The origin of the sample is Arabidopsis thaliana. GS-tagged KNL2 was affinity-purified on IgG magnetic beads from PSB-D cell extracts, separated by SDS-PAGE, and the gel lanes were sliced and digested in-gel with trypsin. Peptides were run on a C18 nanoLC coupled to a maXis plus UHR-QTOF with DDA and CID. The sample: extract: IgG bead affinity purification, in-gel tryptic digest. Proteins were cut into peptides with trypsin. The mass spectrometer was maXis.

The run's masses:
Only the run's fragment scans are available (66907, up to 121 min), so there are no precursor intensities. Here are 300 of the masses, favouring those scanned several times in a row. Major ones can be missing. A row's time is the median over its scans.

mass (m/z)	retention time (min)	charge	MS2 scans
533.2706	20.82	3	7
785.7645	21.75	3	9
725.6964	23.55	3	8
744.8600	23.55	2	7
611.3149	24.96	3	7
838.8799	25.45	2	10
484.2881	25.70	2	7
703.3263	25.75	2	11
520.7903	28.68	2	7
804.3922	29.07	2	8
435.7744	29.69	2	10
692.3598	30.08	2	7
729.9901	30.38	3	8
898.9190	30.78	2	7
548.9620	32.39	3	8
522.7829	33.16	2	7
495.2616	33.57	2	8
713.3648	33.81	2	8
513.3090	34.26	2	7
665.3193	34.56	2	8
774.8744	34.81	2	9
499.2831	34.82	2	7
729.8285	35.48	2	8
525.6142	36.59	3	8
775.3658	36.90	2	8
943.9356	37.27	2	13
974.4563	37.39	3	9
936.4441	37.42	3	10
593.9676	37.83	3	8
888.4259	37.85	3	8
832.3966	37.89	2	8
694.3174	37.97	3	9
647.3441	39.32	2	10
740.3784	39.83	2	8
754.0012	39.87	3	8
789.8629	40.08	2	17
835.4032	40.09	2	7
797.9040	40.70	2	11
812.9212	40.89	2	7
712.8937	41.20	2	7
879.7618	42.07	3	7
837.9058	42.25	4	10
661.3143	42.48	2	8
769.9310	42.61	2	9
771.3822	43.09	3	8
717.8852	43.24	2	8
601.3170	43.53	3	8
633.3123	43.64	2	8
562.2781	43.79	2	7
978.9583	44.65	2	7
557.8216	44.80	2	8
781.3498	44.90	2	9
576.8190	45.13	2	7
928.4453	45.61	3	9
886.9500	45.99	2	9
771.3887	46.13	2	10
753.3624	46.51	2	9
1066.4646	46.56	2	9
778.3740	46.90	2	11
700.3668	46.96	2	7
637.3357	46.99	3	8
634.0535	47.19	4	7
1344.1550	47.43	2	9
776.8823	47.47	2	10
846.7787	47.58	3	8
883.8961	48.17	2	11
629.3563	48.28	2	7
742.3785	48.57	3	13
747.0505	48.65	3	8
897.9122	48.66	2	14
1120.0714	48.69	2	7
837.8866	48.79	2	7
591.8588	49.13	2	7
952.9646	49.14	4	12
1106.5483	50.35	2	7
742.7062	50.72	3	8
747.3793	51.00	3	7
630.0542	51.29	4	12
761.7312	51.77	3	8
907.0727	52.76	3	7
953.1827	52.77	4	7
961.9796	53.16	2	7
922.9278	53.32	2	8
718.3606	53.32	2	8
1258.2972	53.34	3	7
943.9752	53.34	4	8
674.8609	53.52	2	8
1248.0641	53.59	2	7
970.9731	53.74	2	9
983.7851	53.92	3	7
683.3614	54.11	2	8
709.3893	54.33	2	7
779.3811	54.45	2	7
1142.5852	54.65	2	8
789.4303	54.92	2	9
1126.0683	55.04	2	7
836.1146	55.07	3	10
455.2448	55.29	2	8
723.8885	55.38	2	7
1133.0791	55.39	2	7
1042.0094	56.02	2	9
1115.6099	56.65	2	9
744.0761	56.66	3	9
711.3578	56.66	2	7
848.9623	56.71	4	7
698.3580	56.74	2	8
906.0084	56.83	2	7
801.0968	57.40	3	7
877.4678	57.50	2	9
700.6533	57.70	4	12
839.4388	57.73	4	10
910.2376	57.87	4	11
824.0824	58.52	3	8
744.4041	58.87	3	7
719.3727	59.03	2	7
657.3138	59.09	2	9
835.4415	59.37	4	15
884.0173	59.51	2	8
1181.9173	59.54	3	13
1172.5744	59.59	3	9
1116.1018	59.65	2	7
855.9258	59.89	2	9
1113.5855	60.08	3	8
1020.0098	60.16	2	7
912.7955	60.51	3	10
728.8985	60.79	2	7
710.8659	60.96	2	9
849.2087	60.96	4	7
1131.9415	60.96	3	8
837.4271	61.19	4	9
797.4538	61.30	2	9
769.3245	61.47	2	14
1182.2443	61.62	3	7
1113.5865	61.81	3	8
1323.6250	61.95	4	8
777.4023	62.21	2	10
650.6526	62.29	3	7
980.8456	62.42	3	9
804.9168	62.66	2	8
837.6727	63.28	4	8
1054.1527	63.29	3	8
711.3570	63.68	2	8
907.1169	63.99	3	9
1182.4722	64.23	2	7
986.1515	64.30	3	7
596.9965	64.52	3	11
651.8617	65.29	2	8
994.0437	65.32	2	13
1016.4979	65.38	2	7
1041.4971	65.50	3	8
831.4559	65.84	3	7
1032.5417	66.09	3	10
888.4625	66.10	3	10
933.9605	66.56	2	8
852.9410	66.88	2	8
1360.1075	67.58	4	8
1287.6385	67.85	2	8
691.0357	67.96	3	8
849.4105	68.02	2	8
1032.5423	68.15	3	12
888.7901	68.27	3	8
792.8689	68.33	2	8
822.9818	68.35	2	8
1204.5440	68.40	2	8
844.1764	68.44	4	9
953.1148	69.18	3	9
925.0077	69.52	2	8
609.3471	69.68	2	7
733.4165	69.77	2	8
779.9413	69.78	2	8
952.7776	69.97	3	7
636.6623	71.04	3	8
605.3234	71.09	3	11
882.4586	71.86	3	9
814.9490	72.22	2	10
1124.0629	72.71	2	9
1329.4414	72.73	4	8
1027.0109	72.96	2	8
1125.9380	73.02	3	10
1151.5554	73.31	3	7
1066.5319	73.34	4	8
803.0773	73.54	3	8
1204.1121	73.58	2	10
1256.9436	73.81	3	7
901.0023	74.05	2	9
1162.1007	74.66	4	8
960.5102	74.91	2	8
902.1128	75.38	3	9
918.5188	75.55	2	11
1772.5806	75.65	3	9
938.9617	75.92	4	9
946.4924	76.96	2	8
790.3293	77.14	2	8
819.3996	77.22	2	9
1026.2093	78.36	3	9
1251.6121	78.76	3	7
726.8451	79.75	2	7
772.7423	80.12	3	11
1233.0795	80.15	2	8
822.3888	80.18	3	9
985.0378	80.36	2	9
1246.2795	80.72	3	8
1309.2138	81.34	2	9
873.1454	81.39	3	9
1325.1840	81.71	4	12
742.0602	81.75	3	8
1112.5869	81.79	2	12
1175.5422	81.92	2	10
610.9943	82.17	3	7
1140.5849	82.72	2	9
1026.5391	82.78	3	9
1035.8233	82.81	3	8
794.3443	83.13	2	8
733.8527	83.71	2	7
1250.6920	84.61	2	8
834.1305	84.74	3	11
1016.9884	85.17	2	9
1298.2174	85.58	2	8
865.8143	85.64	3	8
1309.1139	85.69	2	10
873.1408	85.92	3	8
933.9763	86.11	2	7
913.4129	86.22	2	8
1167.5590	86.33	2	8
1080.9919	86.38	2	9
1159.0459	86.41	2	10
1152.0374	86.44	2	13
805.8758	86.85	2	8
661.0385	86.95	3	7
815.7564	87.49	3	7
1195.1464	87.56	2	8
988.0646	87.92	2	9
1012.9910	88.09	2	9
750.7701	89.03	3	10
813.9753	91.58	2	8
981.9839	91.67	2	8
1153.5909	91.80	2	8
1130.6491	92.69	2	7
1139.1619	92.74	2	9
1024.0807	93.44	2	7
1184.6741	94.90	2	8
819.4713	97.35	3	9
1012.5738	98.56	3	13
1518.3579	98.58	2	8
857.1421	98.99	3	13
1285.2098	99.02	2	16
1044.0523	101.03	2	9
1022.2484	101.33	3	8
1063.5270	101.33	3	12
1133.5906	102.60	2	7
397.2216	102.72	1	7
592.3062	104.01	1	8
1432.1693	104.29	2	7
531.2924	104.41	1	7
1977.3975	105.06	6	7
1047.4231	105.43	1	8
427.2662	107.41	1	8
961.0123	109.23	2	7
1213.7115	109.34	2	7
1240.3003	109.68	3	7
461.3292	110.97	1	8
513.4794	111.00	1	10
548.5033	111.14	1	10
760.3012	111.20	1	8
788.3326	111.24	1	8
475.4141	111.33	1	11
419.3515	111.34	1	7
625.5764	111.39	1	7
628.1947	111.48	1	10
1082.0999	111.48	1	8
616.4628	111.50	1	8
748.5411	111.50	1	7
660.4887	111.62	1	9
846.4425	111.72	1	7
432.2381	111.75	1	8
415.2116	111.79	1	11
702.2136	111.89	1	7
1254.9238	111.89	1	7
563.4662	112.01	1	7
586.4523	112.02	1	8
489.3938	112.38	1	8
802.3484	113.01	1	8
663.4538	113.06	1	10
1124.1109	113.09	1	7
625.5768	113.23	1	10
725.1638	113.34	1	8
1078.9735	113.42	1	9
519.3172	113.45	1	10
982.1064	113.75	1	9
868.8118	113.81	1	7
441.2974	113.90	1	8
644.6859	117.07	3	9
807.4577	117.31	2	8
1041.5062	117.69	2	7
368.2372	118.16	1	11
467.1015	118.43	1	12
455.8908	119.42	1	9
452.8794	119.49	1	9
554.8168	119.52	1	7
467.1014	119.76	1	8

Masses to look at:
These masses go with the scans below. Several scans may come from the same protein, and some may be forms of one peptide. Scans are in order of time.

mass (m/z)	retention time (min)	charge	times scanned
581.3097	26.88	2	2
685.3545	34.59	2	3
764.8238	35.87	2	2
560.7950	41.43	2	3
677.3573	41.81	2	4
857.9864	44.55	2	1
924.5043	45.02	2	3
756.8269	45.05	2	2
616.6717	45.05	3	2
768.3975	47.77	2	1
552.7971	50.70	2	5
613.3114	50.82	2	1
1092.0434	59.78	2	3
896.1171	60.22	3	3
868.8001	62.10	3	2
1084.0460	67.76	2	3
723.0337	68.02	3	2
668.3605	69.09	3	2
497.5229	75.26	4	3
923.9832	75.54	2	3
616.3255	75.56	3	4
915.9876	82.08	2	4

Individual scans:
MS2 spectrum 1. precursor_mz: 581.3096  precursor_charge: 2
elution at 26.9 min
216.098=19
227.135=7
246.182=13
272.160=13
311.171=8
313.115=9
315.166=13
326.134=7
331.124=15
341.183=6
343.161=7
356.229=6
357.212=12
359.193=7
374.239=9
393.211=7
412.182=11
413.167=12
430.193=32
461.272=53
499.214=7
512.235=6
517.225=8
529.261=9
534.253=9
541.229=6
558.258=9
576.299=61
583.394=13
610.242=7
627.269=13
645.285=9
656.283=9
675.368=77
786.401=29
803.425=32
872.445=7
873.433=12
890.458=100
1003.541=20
Candidate: SALSQVDSQVK
Match probability: 99%
Competing matches: none
Assigned peaks:
y2	246.182
y3	374.239
y4	461.272
y5	576.299
y6	675.368
y7	803.425
y8	890.458
y9	1003.541
b3	272.160
b4	359.193
y3-H2O	356.229
y3-NH3	357.212
y7-NH3	786.401
y7-H2O(2+)	393.211
y8-H2O	872.445
y8-NH3	873.433
b4-H2O	341.183
internal SQ	216.098
internal DSQ-H2O	313.115
internal SQV	315.166
internal DSQ	331.124
internal QVD	343.161
internal SQVD	430.193

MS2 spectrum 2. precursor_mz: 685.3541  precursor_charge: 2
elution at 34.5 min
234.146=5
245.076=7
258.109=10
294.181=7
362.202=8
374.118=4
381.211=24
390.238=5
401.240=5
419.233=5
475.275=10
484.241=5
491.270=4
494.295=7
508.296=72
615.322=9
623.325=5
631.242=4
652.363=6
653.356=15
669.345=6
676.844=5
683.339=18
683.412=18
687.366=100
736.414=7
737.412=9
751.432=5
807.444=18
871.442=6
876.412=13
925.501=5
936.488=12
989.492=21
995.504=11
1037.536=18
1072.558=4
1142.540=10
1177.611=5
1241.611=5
Candidate: KVM(+15.99)EDVSAIFSK
Match probability: 99%
Competing matches: none
Assigned peaks:
y2	234.146
y3	381.211
y4	494.295
y6	652.363
y7	751.432
y9	995.504
y10	1142.540
y11	1241.611
b8	876.412
b9	989.492
y11-CH4SO	1177.611
b9-CH4SO	925.501
b10-CH4SO	1072.558
prec-CH4SO(2+)	653.356
prec-NH3(2+)	676.844

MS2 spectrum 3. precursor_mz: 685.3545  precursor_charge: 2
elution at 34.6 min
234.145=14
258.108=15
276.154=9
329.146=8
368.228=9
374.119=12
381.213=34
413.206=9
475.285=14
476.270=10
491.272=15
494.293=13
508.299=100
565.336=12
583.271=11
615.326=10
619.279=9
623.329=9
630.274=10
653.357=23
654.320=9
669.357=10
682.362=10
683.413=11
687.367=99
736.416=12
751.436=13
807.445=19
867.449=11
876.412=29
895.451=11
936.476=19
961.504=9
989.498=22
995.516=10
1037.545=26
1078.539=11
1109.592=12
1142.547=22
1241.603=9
The same precursor as scan 2 and at about the same time. Shared peaks include scan 2's b9, y2, y3, y4, y7, y9, y10 and y11.
Candidate: KVM(+15.99)EDVSAIFSK
Match probability: 99%
Competing matches: none
Assigned peaks:
y2	234.145
y3	381.213
y4	494.293
y5	565.336
y7	751.436
y9	995.516
y10	1142.547
y11	1241.603
b5	619.279
b8	876.412
b9	989.498
y10-CH4SO	1078.539
a9	961.504
prec-CH4SO(2+)	653.357

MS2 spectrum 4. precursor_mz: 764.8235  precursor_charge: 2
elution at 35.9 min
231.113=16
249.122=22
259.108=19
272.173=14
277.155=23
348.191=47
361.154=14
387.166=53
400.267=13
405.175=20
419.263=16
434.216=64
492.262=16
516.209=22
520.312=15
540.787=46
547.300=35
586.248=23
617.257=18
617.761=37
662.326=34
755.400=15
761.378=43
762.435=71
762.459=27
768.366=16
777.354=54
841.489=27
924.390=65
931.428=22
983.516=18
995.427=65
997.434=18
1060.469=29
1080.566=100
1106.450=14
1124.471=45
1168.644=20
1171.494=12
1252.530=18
Candidate: EFQEAM(+15.99)DDIC(+57.02)VR
Match probability: 99%
Competing matches: none
Assigned peaks:
y3	434.216
y4	547.300
y5	662.326
y6	777.354
y7	924.390
y8	995.427
y9	1124.471
y10	1252.530
b3	405.175
y8-CH4SO	931.428
y9-CH4SO	1060.469
y9-H2O	1106.450
y10-H2O(2+)	617.761
b2-H2O	259.108
b3-H2O	387.166
b4-H2O	516.209
a2	249.122

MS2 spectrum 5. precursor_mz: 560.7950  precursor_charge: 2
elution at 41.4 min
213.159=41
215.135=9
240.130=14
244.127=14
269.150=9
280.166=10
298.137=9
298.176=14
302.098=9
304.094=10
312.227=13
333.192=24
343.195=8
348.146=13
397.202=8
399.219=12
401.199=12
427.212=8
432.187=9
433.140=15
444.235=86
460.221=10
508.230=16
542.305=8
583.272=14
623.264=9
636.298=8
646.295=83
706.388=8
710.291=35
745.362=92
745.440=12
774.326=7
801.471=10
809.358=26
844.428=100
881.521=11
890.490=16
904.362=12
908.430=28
Candidate: VLVVSDWM(+15.99)R
Match probability: 99%
Competing matches: none
Assigned peaks:
y3	508.230
y4	623.264
y5	710.291
y6	809.358
y7	908.430
b2	213.159
b3	312.227
y3-CH4SO	444.235
y5-CH4SO	646.295
y6-CH4SO	745.362
y7-CH4SO	844.428

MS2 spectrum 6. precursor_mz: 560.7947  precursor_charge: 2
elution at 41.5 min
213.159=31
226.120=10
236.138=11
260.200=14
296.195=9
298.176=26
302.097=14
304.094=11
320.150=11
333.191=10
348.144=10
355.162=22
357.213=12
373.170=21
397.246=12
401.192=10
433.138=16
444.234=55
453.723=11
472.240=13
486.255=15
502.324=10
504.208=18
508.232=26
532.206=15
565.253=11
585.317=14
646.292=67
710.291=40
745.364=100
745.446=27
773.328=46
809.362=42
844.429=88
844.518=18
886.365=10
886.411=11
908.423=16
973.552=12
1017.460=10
Same precursor as scan 5 and at about the same time. The peaks in common include scan 5's b2, y3, y5, y6 and y7.
Candidate: VLVVSDWM(+15.99)R
Match probability: 99%
Competing matches: none
Assigned peaks:
y3	508.232
y5	710.291
y6	809.362
y7	908.423
b2	213.159
y3-CH4SO	444.234
y5-CH4SO	646.292
y6-CH4SO	745.364
y7-CH4SO	844.429

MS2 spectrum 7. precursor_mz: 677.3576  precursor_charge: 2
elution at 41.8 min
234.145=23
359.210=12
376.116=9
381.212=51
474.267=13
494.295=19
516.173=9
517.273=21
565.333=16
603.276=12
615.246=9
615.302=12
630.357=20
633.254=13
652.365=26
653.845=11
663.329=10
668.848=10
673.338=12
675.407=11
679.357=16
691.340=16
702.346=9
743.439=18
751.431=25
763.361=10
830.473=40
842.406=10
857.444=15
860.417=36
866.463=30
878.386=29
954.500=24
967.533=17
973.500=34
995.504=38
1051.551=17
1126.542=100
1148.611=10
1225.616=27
Relative to scan 2, this peptide measures about 15.99 Da lighter. Shared peaks include that scan's y2, y3, y4, y6, y7 and y9. Shifted by that mass: that scan's b8 to 860.417, b9 to 973.500, y10 to 1126.542, y11 to 1225.616.
Candidate: KVMEDVSAIFSK
Match probability: 99%
Competing matches: none
Assigned peaks:
y2	234.145
y3	381.212
y4	494.295
y5	565.333
y6	652.365
y7	751.431
y8	866.463
y9	995.504
y10	1126.542
y11	1225.616
b3	359.210
b5	603.276
b6	702.346
b8	860.417
b9	973.500
b8-H2O	842.406
prec-NH3(2+)	668.848
internal MED	376.116

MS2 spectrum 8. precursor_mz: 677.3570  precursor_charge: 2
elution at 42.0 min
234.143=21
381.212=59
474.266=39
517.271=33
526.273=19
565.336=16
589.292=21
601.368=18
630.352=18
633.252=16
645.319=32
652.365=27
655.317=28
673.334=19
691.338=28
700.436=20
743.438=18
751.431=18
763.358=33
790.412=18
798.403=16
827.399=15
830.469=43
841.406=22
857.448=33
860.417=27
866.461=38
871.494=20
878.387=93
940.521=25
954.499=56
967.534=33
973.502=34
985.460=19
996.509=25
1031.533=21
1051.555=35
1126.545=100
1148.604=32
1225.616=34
Same precursor as scan 7 and at about the same time. The peaks in common include scan 7's y2, y3, y5, y6, y7, y8, y10 and y11.
Candidate: KVMEDVSAIFSK
Match probability: 99%
Competing matches: none
Assigned peaks:
y2	234.143
y3	381.212
y5	565.336
y6	652.365
y7	751.431
y8	866.461
y10	1126.545
y11	1225.616
b8	860.417
b9	973.502

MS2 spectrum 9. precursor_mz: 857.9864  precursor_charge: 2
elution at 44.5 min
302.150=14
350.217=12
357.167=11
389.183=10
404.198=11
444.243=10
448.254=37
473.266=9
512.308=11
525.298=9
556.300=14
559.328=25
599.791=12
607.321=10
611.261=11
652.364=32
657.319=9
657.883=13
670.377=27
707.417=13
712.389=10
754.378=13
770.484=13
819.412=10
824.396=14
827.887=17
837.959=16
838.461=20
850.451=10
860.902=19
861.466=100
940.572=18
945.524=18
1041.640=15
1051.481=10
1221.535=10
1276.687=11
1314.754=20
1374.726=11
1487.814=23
Candidate: GMIVWSTGIGTRPVIK
Match probability: 80%
Competing matches: something unlisted (20%)
Assigned peaks:
y7	770.484
y10	1041.640
y12	1314.754
y12(2+)	657.883
y13(2+)	707.417
b3	302.150

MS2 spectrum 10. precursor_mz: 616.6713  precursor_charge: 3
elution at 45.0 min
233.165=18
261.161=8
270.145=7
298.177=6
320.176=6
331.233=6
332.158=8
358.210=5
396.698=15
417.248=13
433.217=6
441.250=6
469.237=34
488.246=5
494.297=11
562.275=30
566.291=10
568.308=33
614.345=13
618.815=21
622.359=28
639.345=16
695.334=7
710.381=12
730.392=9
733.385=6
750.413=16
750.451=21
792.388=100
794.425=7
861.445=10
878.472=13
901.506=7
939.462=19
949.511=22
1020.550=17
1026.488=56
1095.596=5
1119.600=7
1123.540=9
Candidate: FLPATAQVAAQQGAYLAK
Match probability: 99%
Competing matches: none
Assigned peaks:
y3	331.233
y4	494.297
y6	622.359
y7	750.413
y8	878.472
y9	949.511
y10	1020.550
y11	1119.600
y14(2+)	710.381
y16(2+)	794.425
b2	261.161
b3	358.210
y7-NH3	733.385
y8-NH3	861.445
a2	233.165
internal PAT	270.145
internal PATAQ	469.237
internal PATAQV	568.308

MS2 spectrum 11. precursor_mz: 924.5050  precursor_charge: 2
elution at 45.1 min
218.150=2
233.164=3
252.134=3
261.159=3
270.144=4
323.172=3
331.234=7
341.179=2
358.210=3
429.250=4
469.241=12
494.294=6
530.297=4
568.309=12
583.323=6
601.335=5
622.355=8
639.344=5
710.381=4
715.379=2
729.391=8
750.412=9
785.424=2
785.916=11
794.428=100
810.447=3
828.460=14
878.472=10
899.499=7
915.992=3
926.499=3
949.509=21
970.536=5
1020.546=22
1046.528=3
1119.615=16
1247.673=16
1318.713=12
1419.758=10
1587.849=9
The same neutral mass as scan 10, in a different charge state and at about the same time. The peaks in common include that scan's y6, y7, y8, y9, y10, y11, y14(2+) and y16(2+).
Candidate: FLPATAQVAAQQGAYLAK
Match probability: 99%
Competing matches: none
Assigned peaks:
y2	218.150
y3	331.234
y4	494.294
y6	622.355
y7	750.412
y8	878.472
y9	949.509
y10	1020.546
y11	1119.615
y12	1247.673
y13	1318.713
y14	1419.758
y14(2+)	710.381
y16	1587.849
y16(2+)	794.428
b2	261.159
b3	358.210
b4	429.250
b5	530.297
b6	601.335
b7	729.391
b8	828.460
b9	899.499
b10	970.536
y16-H2O(2+)	785.424
y16-NH3(2+)	785.916
b6-H2O	583.323
b8-H2O	810.447
a2	233.164
prec-NH3(2+)	915.992
internal PAT-H2O	252.134
internal PAT	270.144
internal PATA	341.179
internal PATAQ	469.241
internal PATAQV	568.309

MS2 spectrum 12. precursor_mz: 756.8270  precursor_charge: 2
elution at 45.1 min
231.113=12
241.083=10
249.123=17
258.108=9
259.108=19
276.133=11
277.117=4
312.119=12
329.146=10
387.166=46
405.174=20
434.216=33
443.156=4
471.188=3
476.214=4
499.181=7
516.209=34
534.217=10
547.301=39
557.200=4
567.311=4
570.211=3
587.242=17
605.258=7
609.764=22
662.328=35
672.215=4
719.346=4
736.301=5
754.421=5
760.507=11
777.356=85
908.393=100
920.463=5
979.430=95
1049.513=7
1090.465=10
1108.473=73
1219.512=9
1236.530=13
Against scan 4, the neutral mass is about 15.99 Da lighter. Recurring here: that scan's b3, y3, y4, y5 and y6. Shifted by that mass: scan 4's y7 to 908.393, y8 to 979.430, y9 to 1108.473, y10 to 1236.530.
Candidate: EFQEAMDDIC(+57.02)VR
Match probability: 99%
Competing matches: none
Assigned peaks:
y3	434.216
y4	547.301
y5	662.328
y6	777.356
y7	908.393
y8	979.430
y9	1108.473
y10	1236.530
b2	277.117
b3	405.174
b4	534.217
b5	605.258
b6	736.301
y9-H2O	1090.465
y10-NH3	1219.512
y10-H2O(2+)	609.764
b2-H2O	259.108
b3-H2O	387.166
b4-H2O	516.209
b5-H2O	587.242
a2	249.123
internal QE	258.108
internal FQ	276.133
internal QEA	329.146
internal FQEA	476.214

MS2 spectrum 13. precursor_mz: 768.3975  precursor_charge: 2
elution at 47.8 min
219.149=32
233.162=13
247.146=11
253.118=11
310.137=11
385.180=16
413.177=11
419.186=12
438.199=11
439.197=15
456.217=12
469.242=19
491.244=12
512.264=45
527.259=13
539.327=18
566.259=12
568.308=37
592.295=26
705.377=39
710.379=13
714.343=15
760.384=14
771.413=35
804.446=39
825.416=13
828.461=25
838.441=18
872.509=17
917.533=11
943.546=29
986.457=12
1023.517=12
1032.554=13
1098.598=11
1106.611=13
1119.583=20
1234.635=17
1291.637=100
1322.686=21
Against scan 11, this peptide measures about 312.21 Da lighter. Shared peaks include scan 11's b8. Shifted by that mass: that scan's y6 to 310.137 (y3 here), y7 to 438.199 (y4 here), y8 to 566.259 (y5 here).
Candidate: FLPATAQVAAQQGAY
Match probability: 85%
Competing matches: something unlisted (15%)
Assigned peaks:
y2	253.118
y3	310.137
y4	438.199
y5	566.259
b8	828.461
b11	1098.598
a2	233.162

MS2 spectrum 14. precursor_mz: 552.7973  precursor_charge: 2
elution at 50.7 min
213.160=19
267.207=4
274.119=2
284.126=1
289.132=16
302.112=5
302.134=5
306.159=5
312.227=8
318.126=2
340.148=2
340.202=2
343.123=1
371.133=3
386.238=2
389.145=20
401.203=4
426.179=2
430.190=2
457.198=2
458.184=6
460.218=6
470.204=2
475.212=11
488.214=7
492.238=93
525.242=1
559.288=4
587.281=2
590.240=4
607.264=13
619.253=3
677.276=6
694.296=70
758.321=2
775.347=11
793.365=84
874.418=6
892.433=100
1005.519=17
Compared with scan 6, the neutral mass is about 15.99 Da lighter. Shared peaks include scan 6's b2. Shifted by that mass: that scan's y3 to 492.238, y5 to 694.296, y6 to 793.365, y7 to 892.433.
Candidate: VLVVSDWMR
Match probability: 99%
Competing matches: none
Assigned peaks:
y2	306.159
y3	492.238
y4	607.264
y5	694.296
y6	793.365
y7	892.433
y8	1005.519
b2	213.160
b3	312.227
y2-NH3	289.132
y3-NH3	475.212
y4-NH3	590.240
y5-NH3	677.276
y6-H2O	775.347
y7-H2O	874.418
internal DW-CO	274.119
internal VSD-H2O	284.126
internal DW	302.112
internal VSD	302.134
internal WM	318.126
internal SDW-H2O	371.133
internal SDW	389.145
internal VVSD	401.203
internal VSDW	488.214

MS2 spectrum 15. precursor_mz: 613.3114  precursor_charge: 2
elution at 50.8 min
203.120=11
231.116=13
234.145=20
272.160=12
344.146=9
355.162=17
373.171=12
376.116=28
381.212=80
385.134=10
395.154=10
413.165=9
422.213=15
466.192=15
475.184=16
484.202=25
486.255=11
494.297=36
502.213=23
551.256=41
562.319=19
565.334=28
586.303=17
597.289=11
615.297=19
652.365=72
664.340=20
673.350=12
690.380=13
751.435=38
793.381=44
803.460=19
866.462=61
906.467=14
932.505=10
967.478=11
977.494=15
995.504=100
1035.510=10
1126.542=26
Relative to scan 8, this peptide measures about 128.09 Da lighter. Recurring here: scan 8's y2, y3, y5, y6, y7, y8 and y10.
Candidate: VMEDVSAIFSK
Match probability: 99%
Competing matches: none
Assigned peaks:
y2	234.145
y3	381.212
y4	494.297
y5	565.334
y6	652.365
y7	751.435
y8	866.462
y9	995.504
y10	1126.542
b2	231.116
b4	475.184
y9-H2O	977.494
a2	203.120
internal SAI	272.160
internal EDV	344.146
internal DVSA	373.171
internal MED	376.116

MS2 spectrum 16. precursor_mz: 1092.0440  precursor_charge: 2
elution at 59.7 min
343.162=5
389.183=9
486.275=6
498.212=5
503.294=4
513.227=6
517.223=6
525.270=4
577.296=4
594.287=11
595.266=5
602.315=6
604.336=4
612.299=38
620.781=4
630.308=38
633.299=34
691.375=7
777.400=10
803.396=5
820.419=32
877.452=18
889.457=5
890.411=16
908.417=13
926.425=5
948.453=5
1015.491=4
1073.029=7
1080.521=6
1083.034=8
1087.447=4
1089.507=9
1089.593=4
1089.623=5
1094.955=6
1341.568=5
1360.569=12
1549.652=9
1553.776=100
Candidate: GGEVSSIPYGM(+15.99)IVWSTGIGTR
Match probability: 90%
Competing matches: none
Assigned peaks:
y5	503.294
y6	604.336
y7	691.375
y8	877.452
y10	1089.593
y14	1553.776
y14(2+)	777.400
b4	343.162
b6	517.223
b7	630.308
b9	890.411
y5-NH3	486.275
b7-H2O	612.299
a7	602.315
prec-H2O(2+)	1083.034

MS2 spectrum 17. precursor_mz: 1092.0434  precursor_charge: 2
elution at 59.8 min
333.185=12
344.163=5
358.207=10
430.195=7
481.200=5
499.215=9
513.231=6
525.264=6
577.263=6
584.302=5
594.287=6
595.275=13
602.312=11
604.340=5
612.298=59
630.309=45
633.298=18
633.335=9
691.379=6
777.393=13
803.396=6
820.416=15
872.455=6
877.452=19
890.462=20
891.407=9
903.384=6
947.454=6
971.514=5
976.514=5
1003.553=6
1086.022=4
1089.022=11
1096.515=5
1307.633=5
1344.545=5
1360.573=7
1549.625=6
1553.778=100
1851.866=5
The same precursor as scan 16 and at about the same time. Recurring here: that scan's b7, y6, y7, y8, y14 and y14(2+).
Candidate: GGEVSSIPYGM(+15.99)IVWSTGIGTR
Match probability: 90%
Competing matches: none
Assigned peaks:
y3	333.185
y6	604.340
y7	691.379
y8	877.452
y9	976.514
y14	1553.778
y14(2+)	777.393
b5	430.195
b7	630.309
b10	947.454
b6-H2O	499.215
b7-H2O	612.298
a7	602.312

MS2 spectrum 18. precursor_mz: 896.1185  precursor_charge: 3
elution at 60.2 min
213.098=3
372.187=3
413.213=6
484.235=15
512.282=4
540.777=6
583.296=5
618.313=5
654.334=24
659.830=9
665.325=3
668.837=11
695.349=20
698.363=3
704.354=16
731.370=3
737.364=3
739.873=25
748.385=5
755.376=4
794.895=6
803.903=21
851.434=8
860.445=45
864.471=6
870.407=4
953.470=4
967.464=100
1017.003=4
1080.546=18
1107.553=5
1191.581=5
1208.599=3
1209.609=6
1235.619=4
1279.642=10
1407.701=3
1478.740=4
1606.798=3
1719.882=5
Candidate: HLGQFAPLGGEQTAAQLPGDWVSIGH
Match probability: 99%
Competing matches: none
Assigned peaks:
y2	213.098
y4	413.213
y5	512.282
y6	698.363
y8	870.407
y9	967.464
y9(2+)	484.235
y10	1080.546
y10(2+)	540.777
y11	1208.599
y12	1279.642
y20(2+)	1017.003
b5	583.296
b6	654.334
b8	864.471
b11	1107.553
b12	1235.619
b12(2+)	618.313
b13(2+)	668.837
b14	1407.701
b14(2+)	704.354
b15	1478.740
b15(2+)	739.873
b16	1606.798
b16(2+)	803.903
b17	1719.882
b17(2+)	860.445
y11-NH3	1191.581
b13-H2O(2+)	659.830
b14-H2O(2+)	695.349
b16-H2O(2+)	794.895
b17-H2O(2+)	851.434
internal QTAA	372.187

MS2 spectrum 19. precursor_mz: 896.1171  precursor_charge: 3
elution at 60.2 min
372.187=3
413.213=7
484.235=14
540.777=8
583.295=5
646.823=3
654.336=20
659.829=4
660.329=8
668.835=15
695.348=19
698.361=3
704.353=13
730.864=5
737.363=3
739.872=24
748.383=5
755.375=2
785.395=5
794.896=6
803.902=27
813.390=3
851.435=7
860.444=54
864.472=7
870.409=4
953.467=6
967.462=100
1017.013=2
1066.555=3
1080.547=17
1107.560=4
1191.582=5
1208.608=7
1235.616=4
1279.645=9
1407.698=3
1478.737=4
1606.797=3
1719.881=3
Same precursor as scan 18 and at about the same time. The peaks in common include that scan's y8, y9, y9(2+), y10, y10(2+), y11, y12 and y20(2+).
Candidate: HLGQFAPLGGEQTAAQLPGDWVSIGH
Match probability: 99%
Competing matches: none
Assigned peaks:
y4	413.213
y6	698.361
y7	813.390
y8	870.409
y9	967.462
y9(2+)	484.235
y10	1080.547
y10(2+)	540.777
y11	1208.608
y12	1279.645
y20(2+)	1017.013
b5	583.295
b6	654.336
b8	864.472
b11	1107.560
b12	1235.616
b13(2+)	668.835
b14	1407.698
b14(2+)	704.353
b15	1478.737
b15(2+)	739.872
b16	1606.797
b16(2+)	803.902
b17	1719.881
b17(2+)	860.444
y11-NH3	1191.582
b13-H2O(2+)	659.829
b14-H2O(2+)	695.348
b15-H2O(2+)	730.864
b16-H2O(2+)	794.896
b17-H2O(2+)	851.435
internal QTAA	372.187

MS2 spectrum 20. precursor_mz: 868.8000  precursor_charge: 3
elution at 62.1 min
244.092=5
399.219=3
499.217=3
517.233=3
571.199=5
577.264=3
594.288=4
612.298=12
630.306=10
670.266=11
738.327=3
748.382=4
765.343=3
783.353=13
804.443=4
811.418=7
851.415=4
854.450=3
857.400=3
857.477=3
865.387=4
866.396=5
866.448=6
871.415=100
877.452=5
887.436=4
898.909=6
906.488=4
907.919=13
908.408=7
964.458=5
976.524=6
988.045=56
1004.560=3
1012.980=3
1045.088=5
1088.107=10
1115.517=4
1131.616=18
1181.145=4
Relative to scan 16, this peptide measures about 421.30 Da heavier. Shared peaks include that scan's b6 and b7. Moved by the same mass, divided by the ion's charge: that scan's y14(2+) to 988.045 (y18(2+) here).
Candidate: GGEVSSIPYGMIVWSTGIGTRPVIK
Match probability: 60%
Competing matches: something unlisted (40%)
Assigned peaks:
y18(2+)	988.045
y20(2+)	1088.107
y21(2+)	1131.616
y22(2+)	1181.145
b3	244.092
b6	517.233
b7	630.306
b6-H2O	499.217
b7-H2O	612.298

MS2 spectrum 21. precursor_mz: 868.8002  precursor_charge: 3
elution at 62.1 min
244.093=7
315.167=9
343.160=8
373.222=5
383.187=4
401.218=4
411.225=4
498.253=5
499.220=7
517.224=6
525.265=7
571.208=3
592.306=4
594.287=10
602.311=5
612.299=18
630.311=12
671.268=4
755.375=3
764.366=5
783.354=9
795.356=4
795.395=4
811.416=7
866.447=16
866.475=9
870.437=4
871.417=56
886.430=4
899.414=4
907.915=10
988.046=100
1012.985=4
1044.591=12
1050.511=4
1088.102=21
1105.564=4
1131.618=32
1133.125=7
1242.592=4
Against scan 16, the neutral mass is about 421.31 Da heavier. The peaks in common include that scan's b4, b6 and b7. Moved by the same mass, divided by the ion's charge: that scan's y14(2+) to 988.046 (y18(2+) here).
Candidate: GGEVSSIPYGMIVWSTGIGTRPVIK
Match probability: 60%
Competing matches: something unlisted (40%)
Assigned peaks:
y18(2+)	988.046
y19(2+)	1044.591
y20(2+)	1088.102
y21(2+)	1131.618
b3	244.093
b4	343.160
b6	517.224
b7	630.311
b6-H2O	499.220
b7-H2O	612.299
a4	315.167
a7	602.311

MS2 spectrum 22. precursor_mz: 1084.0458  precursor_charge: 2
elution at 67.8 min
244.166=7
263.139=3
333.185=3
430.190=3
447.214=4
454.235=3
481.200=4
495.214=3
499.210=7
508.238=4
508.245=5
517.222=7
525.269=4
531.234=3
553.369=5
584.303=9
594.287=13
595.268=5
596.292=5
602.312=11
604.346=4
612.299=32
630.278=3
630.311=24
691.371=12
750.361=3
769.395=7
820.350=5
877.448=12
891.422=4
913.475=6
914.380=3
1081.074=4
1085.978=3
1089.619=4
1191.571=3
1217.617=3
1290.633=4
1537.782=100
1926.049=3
Against scan 17, the neutral mass is about 16.00 Da lighter. The peaks in common include that scan's b5, b7, y3, y6, y7 and y8. Shifted by that mass, divided by the ion's charge: scan 17's y14 to 1537.782, y14(2+) to 769.395.
Candidate: GGEVSSIPYGMIVWSTGIGTR
Match probability: 90%
Competing matches: none
Assigned peaks:
y3	333.185
y6	604.346
y7	691.371
y8	877.448
y10	1089.619
y14	1537.782
y14(2+)	769.395
b5	430.190
b6	517.222
b7	630.311
b12	1191.571
b13	1290.633
y11-NH3(2+)	602.312
b6-H2O	499.210
b7-H2O	612.299

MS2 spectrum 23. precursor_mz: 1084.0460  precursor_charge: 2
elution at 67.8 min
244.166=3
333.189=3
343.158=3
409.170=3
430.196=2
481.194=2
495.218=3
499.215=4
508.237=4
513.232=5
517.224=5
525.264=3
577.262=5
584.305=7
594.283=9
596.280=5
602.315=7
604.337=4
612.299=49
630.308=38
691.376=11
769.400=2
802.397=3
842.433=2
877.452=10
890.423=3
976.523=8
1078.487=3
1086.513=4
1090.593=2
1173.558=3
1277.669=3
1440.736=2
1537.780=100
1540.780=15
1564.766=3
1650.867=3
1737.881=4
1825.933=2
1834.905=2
Same precursor as scan 22 and at about the same time. The peaks in common include that scan's b6, b7, y3, y6, y7, y8, y14 and y14(2+).
Candidate: GGEVSSIPYGMIVWSTGIGTR
Match probability: 99%
Competing matches: none
Assigned peaks:
y3	333.189
y6	604.337
y7	691.376
y8	877.452
y9	976.523
y12	1277.669
y13	1440.736
y14	1537.780
y14(2+)	769.400
y15	1650.867
y16	1737.881
b4	343.158
b5	430.196
b6	517.224
b7	630.308
b9	890.423
b11	1078.487
b18	1834.905
y11-NH3(2+)	602.315
b6-H2O	499.215
b7-H2O	612.299
b12-H2O	1173.558

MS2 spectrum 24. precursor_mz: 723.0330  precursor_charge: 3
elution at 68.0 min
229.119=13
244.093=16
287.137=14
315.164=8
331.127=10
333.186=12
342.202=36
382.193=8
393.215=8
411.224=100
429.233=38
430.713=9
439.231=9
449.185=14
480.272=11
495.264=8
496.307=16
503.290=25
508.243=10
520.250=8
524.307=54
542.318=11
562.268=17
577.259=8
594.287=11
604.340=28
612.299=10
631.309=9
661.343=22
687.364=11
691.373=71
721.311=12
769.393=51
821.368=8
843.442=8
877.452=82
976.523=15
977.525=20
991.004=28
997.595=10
Same neutral mass as scan 22, at another charge and at about the same time. Recurring here: scan 22's y3, y6, y7, y8 and y14(2+).
Candidate: GGEVSSIPYGMIVWSTGIGTR
Match probability: 90%
Competing matches: none
Assigned peaks:
y3	333.186
y5	503.290
y6	604.340
y7	691.373
y8	877.452
y8(2+)	439.231
y9	976.523
y14(2+)	769.393
b3	244.093
y8-NH3(2+)	430.713
b7-H2O	612.299
internal PYGM	449.185
internal PYGMI	562.268

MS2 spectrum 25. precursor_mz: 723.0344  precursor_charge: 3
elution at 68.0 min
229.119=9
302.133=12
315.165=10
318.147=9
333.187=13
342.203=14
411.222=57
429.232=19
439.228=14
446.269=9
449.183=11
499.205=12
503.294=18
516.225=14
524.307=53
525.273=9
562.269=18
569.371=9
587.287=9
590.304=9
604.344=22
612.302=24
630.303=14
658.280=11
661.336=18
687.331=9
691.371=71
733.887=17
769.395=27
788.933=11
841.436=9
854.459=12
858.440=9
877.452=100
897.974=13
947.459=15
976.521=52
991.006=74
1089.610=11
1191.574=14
The same neutral mass as scan 23, in a different charge state and at about the same time. The peaks in common include that scan's b7, y3, y6, y7, y8, y9 and y14(2+).
Candidate: GGEVSSIPYGMIVWSTGIGTR
Match probability: 99%
Competing matches: none
Assigned peaks:
y3	333.187
y4	446.269
y5	503.294
y6	604.344
y7	691.371
y8	877.452
y8(2+)	439.228
y9	976.521
y10	1089.610
y14(2+)	769.395
b7	630.303
b10	947.459
b12	1191.574
b7-H2O	612.302
internal EV	229.119
internal PYG	318.147
internal PYGM	449.183
internal PYGMI	562.269
internal PYGMIV	661.336

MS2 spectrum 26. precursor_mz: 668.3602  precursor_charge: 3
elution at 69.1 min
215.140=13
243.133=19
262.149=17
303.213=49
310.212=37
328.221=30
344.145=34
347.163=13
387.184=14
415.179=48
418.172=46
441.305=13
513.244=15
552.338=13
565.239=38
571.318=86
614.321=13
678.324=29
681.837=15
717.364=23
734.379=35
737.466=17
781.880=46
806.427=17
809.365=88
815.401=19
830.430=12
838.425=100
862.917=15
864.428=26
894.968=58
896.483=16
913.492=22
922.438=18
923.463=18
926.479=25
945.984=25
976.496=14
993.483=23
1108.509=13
Candidate: ITLLEAADHILTM(+15.99)FDKR
Match probability: 90%
Competing matches: none
Assigned peaks:
y2	303.213
y7	926.479
y11(2+)	681.837
y12(2+)	717.364
y13(2+)	781.880
y14(2+)	838.425
y15(2+)	894.968
b2	215.140
b3	328.221
b4	441.305
y14-CH4SO(2+)	806.427
b3-H2O	310.212
b5-H2O	552.338
Probably co-isolated: LDDAIMLFHDF, charge 2, m/z 668.82; its peaks: b3 344.145, b4 415.179, y3 418.172, y4 565.239, y5 678.324, y6 809.365, y8 993.483, y9 1108.509

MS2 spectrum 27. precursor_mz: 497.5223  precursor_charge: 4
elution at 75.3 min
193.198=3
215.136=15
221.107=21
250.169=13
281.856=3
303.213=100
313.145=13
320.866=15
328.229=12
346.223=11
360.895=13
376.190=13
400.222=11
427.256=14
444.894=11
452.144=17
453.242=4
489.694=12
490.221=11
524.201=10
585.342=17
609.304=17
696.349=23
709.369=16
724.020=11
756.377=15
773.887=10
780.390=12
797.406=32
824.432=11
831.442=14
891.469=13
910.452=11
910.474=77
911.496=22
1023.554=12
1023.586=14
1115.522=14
Relative to scan 26, this peptide measures about 16.00 Da lighter. Recurring here: scan 26's b2, b3 and y2. Moved by the same mass, divided by the ion's charge: that scan's y7 to 910.474, y12(2+) to 709.369, y13(2+) to 773.887.
Candidate: ITLLEAADHILTMFDKR
Match probability: 99%
Competing matches: none
Assigned peaks:
y2	303.213
y5	696.349
y6	797.406
y7	910.474
y8	1023.554
y12(2+)	709.369
y13(2+)	773.887
b2	215.136
b3	328.229
internal LLEA	427.256

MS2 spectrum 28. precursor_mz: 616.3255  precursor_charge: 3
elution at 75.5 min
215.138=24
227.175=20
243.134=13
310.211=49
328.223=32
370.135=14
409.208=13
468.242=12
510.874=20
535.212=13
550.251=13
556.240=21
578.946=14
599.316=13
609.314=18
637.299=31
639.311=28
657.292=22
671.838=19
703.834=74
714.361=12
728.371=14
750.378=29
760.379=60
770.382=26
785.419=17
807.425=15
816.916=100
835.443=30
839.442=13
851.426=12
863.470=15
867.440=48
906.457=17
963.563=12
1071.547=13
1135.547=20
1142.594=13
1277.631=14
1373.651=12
Compared with scan 26, this peptide measures about 156.10 Da lighter. Shared peaks include that scan's b2 and b3. Shifted by that mass, divided by the ion's charge: that scan's y7 to 770.382 (y6 here), y12(2+) to 639.311 (y11(2+) here), y13(2+) to 703.834 (y12(2+) here), y14(2+) to 760.379 (y13(2+) here), y15(2+) to 816.916 (y14(2+) here).
Candidate: ITLLEAADHILTM(+15.99)FDK
Match probability: 99%
Competing matches: none
Assigned peaks:
y3	409.208
y4	556.240
y5	657.292
y6	770.382
y9	1135.547
y11	1277.631
y11(2+)	639.311
y12(2+)	703.834
y13(2+)	760.379
y14(2+)	816.916
y15(2+)	867.440
b2	215.138
b3	328.223
y9-CH4SO	1071.547
y12-CH4SO(2+)	671.838
y15-CH4SO(2+)	835.443
b3-H2O	310.211
internal LL	227.175
internal LE	243.134

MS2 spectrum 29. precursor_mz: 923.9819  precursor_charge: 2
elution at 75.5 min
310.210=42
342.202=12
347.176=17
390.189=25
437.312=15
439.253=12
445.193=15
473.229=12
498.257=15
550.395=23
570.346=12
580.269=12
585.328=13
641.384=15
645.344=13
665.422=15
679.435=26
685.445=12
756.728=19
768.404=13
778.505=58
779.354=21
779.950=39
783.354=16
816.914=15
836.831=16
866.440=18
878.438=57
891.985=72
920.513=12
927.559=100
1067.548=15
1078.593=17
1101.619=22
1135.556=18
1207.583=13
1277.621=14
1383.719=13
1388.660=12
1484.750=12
Candidate: ITLLEAADHILTM(+15.99)FDK
Match probability: 90%
Competing matches: none
Assigned peaks:
y11	1277.621
y14(2+)	816.914
b5	570.346
b6	641.384
b3-H2O	310.210
prec-CH4SO(2+)	891.985

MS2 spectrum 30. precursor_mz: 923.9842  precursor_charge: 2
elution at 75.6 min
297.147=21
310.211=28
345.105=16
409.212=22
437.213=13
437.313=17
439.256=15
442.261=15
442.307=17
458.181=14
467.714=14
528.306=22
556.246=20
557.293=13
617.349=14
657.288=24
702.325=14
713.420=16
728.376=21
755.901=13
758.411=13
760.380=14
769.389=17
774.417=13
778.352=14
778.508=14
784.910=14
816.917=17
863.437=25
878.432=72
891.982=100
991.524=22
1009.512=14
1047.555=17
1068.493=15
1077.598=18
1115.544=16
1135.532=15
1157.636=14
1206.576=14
Same neutral mass as scan 28, at another charge and at about the same time. Shared peaks include that scan's y3, y4, y5, y9, y13(2+) and y14(2+).
Candidate: ITLLEAADHILTM(+15.99)FDK
Match probability: 99%
Competing matches: none
Assigned peaks:
y3	409.212
y4	556.246
y5	657.288
y9	1135.532
y10	1206.576
y13(2+)	760.380
y14(2+)	816.917
b10	1077.598
y13-CH4SO(2+)	728.376
b3-H2O	310.211
prec-CH4SO(2+)	891.982
internal ADHI	437.213

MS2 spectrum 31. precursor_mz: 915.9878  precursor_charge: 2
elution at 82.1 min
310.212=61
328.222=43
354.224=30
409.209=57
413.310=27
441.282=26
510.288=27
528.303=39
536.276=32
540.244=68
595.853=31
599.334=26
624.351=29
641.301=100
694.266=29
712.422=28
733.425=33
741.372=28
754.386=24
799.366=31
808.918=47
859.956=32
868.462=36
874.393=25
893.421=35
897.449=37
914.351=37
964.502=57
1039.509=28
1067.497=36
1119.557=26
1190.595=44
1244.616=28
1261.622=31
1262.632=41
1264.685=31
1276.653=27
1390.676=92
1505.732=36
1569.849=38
Compared with scan 30, the neutral mass is about 15.99 Da lighter. Shared peaks include that scan's y3. Shifted by that mass, divided by the ion's charge: that scan's y4 to 540.244, y5 to 641.301, y9 to 1119.557, y10 to 1190.595, y14(2+) to 808.918.
Candidate: ITLLEAADHILTMFDK
Match probability: 99%
Competing matches: none
Assigned peaks:
y3	409.209
y4	540.244
y5	641.301
y6	754.386
y9	1119.557
y10	1190.595
y11	1261.622
y12	1390.676
y14(2+)	808.918
b3	328.222
b7	712.422
b9	964.502
b11(2+)	595.853
b14	1569.849
y11-NH3	1244.616
b3-H2O	310.212
y11 isotope	1262.632

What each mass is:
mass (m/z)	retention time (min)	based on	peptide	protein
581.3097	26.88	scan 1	SALSQVDSQVK	NDB2
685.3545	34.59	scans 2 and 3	KVM(+15.99)EDVSAIFSK	NDB2
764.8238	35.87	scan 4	EFQEAM(+15.99)DDIC(+57.02)VR	NDB2
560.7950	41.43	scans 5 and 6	VLVVSDWM(+15.99)R	NDB2 (or a close relative)
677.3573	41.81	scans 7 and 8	KVMEDVSAIFSK	NDB2
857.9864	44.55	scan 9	GMIVWSTGIGTRPVIK (uncertain)	NDB2 (or a close relative), if the peptide is right
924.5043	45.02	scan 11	FLPATAQVAAQQGAYLAK	NDB2
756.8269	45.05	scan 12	EFQEAMDDIC(+57.02)VR	NDB2
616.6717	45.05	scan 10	FLPATAQVAAQQGAYLAK	NDB2
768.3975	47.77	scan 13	FLPATAQVAAQQGAY	NDB2
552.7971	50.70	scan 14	VLVVSDWMR	NDB2 (or a close relative)
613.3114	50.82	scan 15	VMEDVSAIFSK	NDB2
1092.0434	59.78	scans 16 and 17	GGEVSSIPYGM(+15.99)IVWSTGIGTR	NDB2
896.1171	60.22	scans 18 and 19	HLGQFAPLGGEQTAAQLPGDWVSIGH	NDB2 (or a close relative)
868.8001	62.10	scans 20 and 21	GGEVSSIPYGMIVWSTGIGTRPVIK (uncertain)	NDB2, if the peptide is right
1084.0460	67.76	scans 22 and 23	GGEVSSIPYGMIVWSTGIGTR	NDB2
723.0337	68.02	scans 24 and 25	GGEVSSIPYGMIVWSTGIGTR	NDB2
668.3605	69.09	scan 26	ITLLEAADHILTM(+15.99)FDKR	NDB2 (or a close relative)
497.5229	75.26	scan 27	ITLLEAADHILTMFDKR	NDB2 (or a close relative)
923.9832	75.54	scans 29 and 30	ITLLEAADHILTM(+15.99)FDK	NDB2 (or a close relative)
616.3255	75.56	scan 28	ITLLEAADHILTM(+15.99)FDK	NDB2 (or a close relative)
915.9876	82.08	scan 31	ITLLEAADHILTMFDK	NDB2 (or a close relative)

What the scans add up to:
- Scans 1, 2, 3, 4, 5, 6, 7, 8, 10, 11, 12, 13, 14, 15, 16, 17, 18, 19, 22, 23, 24, 25, 26, 27, 28, 29, 30 and 31: 11 peptides of External alternative NAD(P)H-ubiquinone oxidoreductase B2, mitochondrial (NDB2, Q94BV7). These scans cover residues 262-278, 314-334, 379-390, 403-414, 456-484, 517-542 and 563-571 of its 582 residues. 4 of the peptides could also come from a close relative. Scans 9, 20 and 21 may belong here too.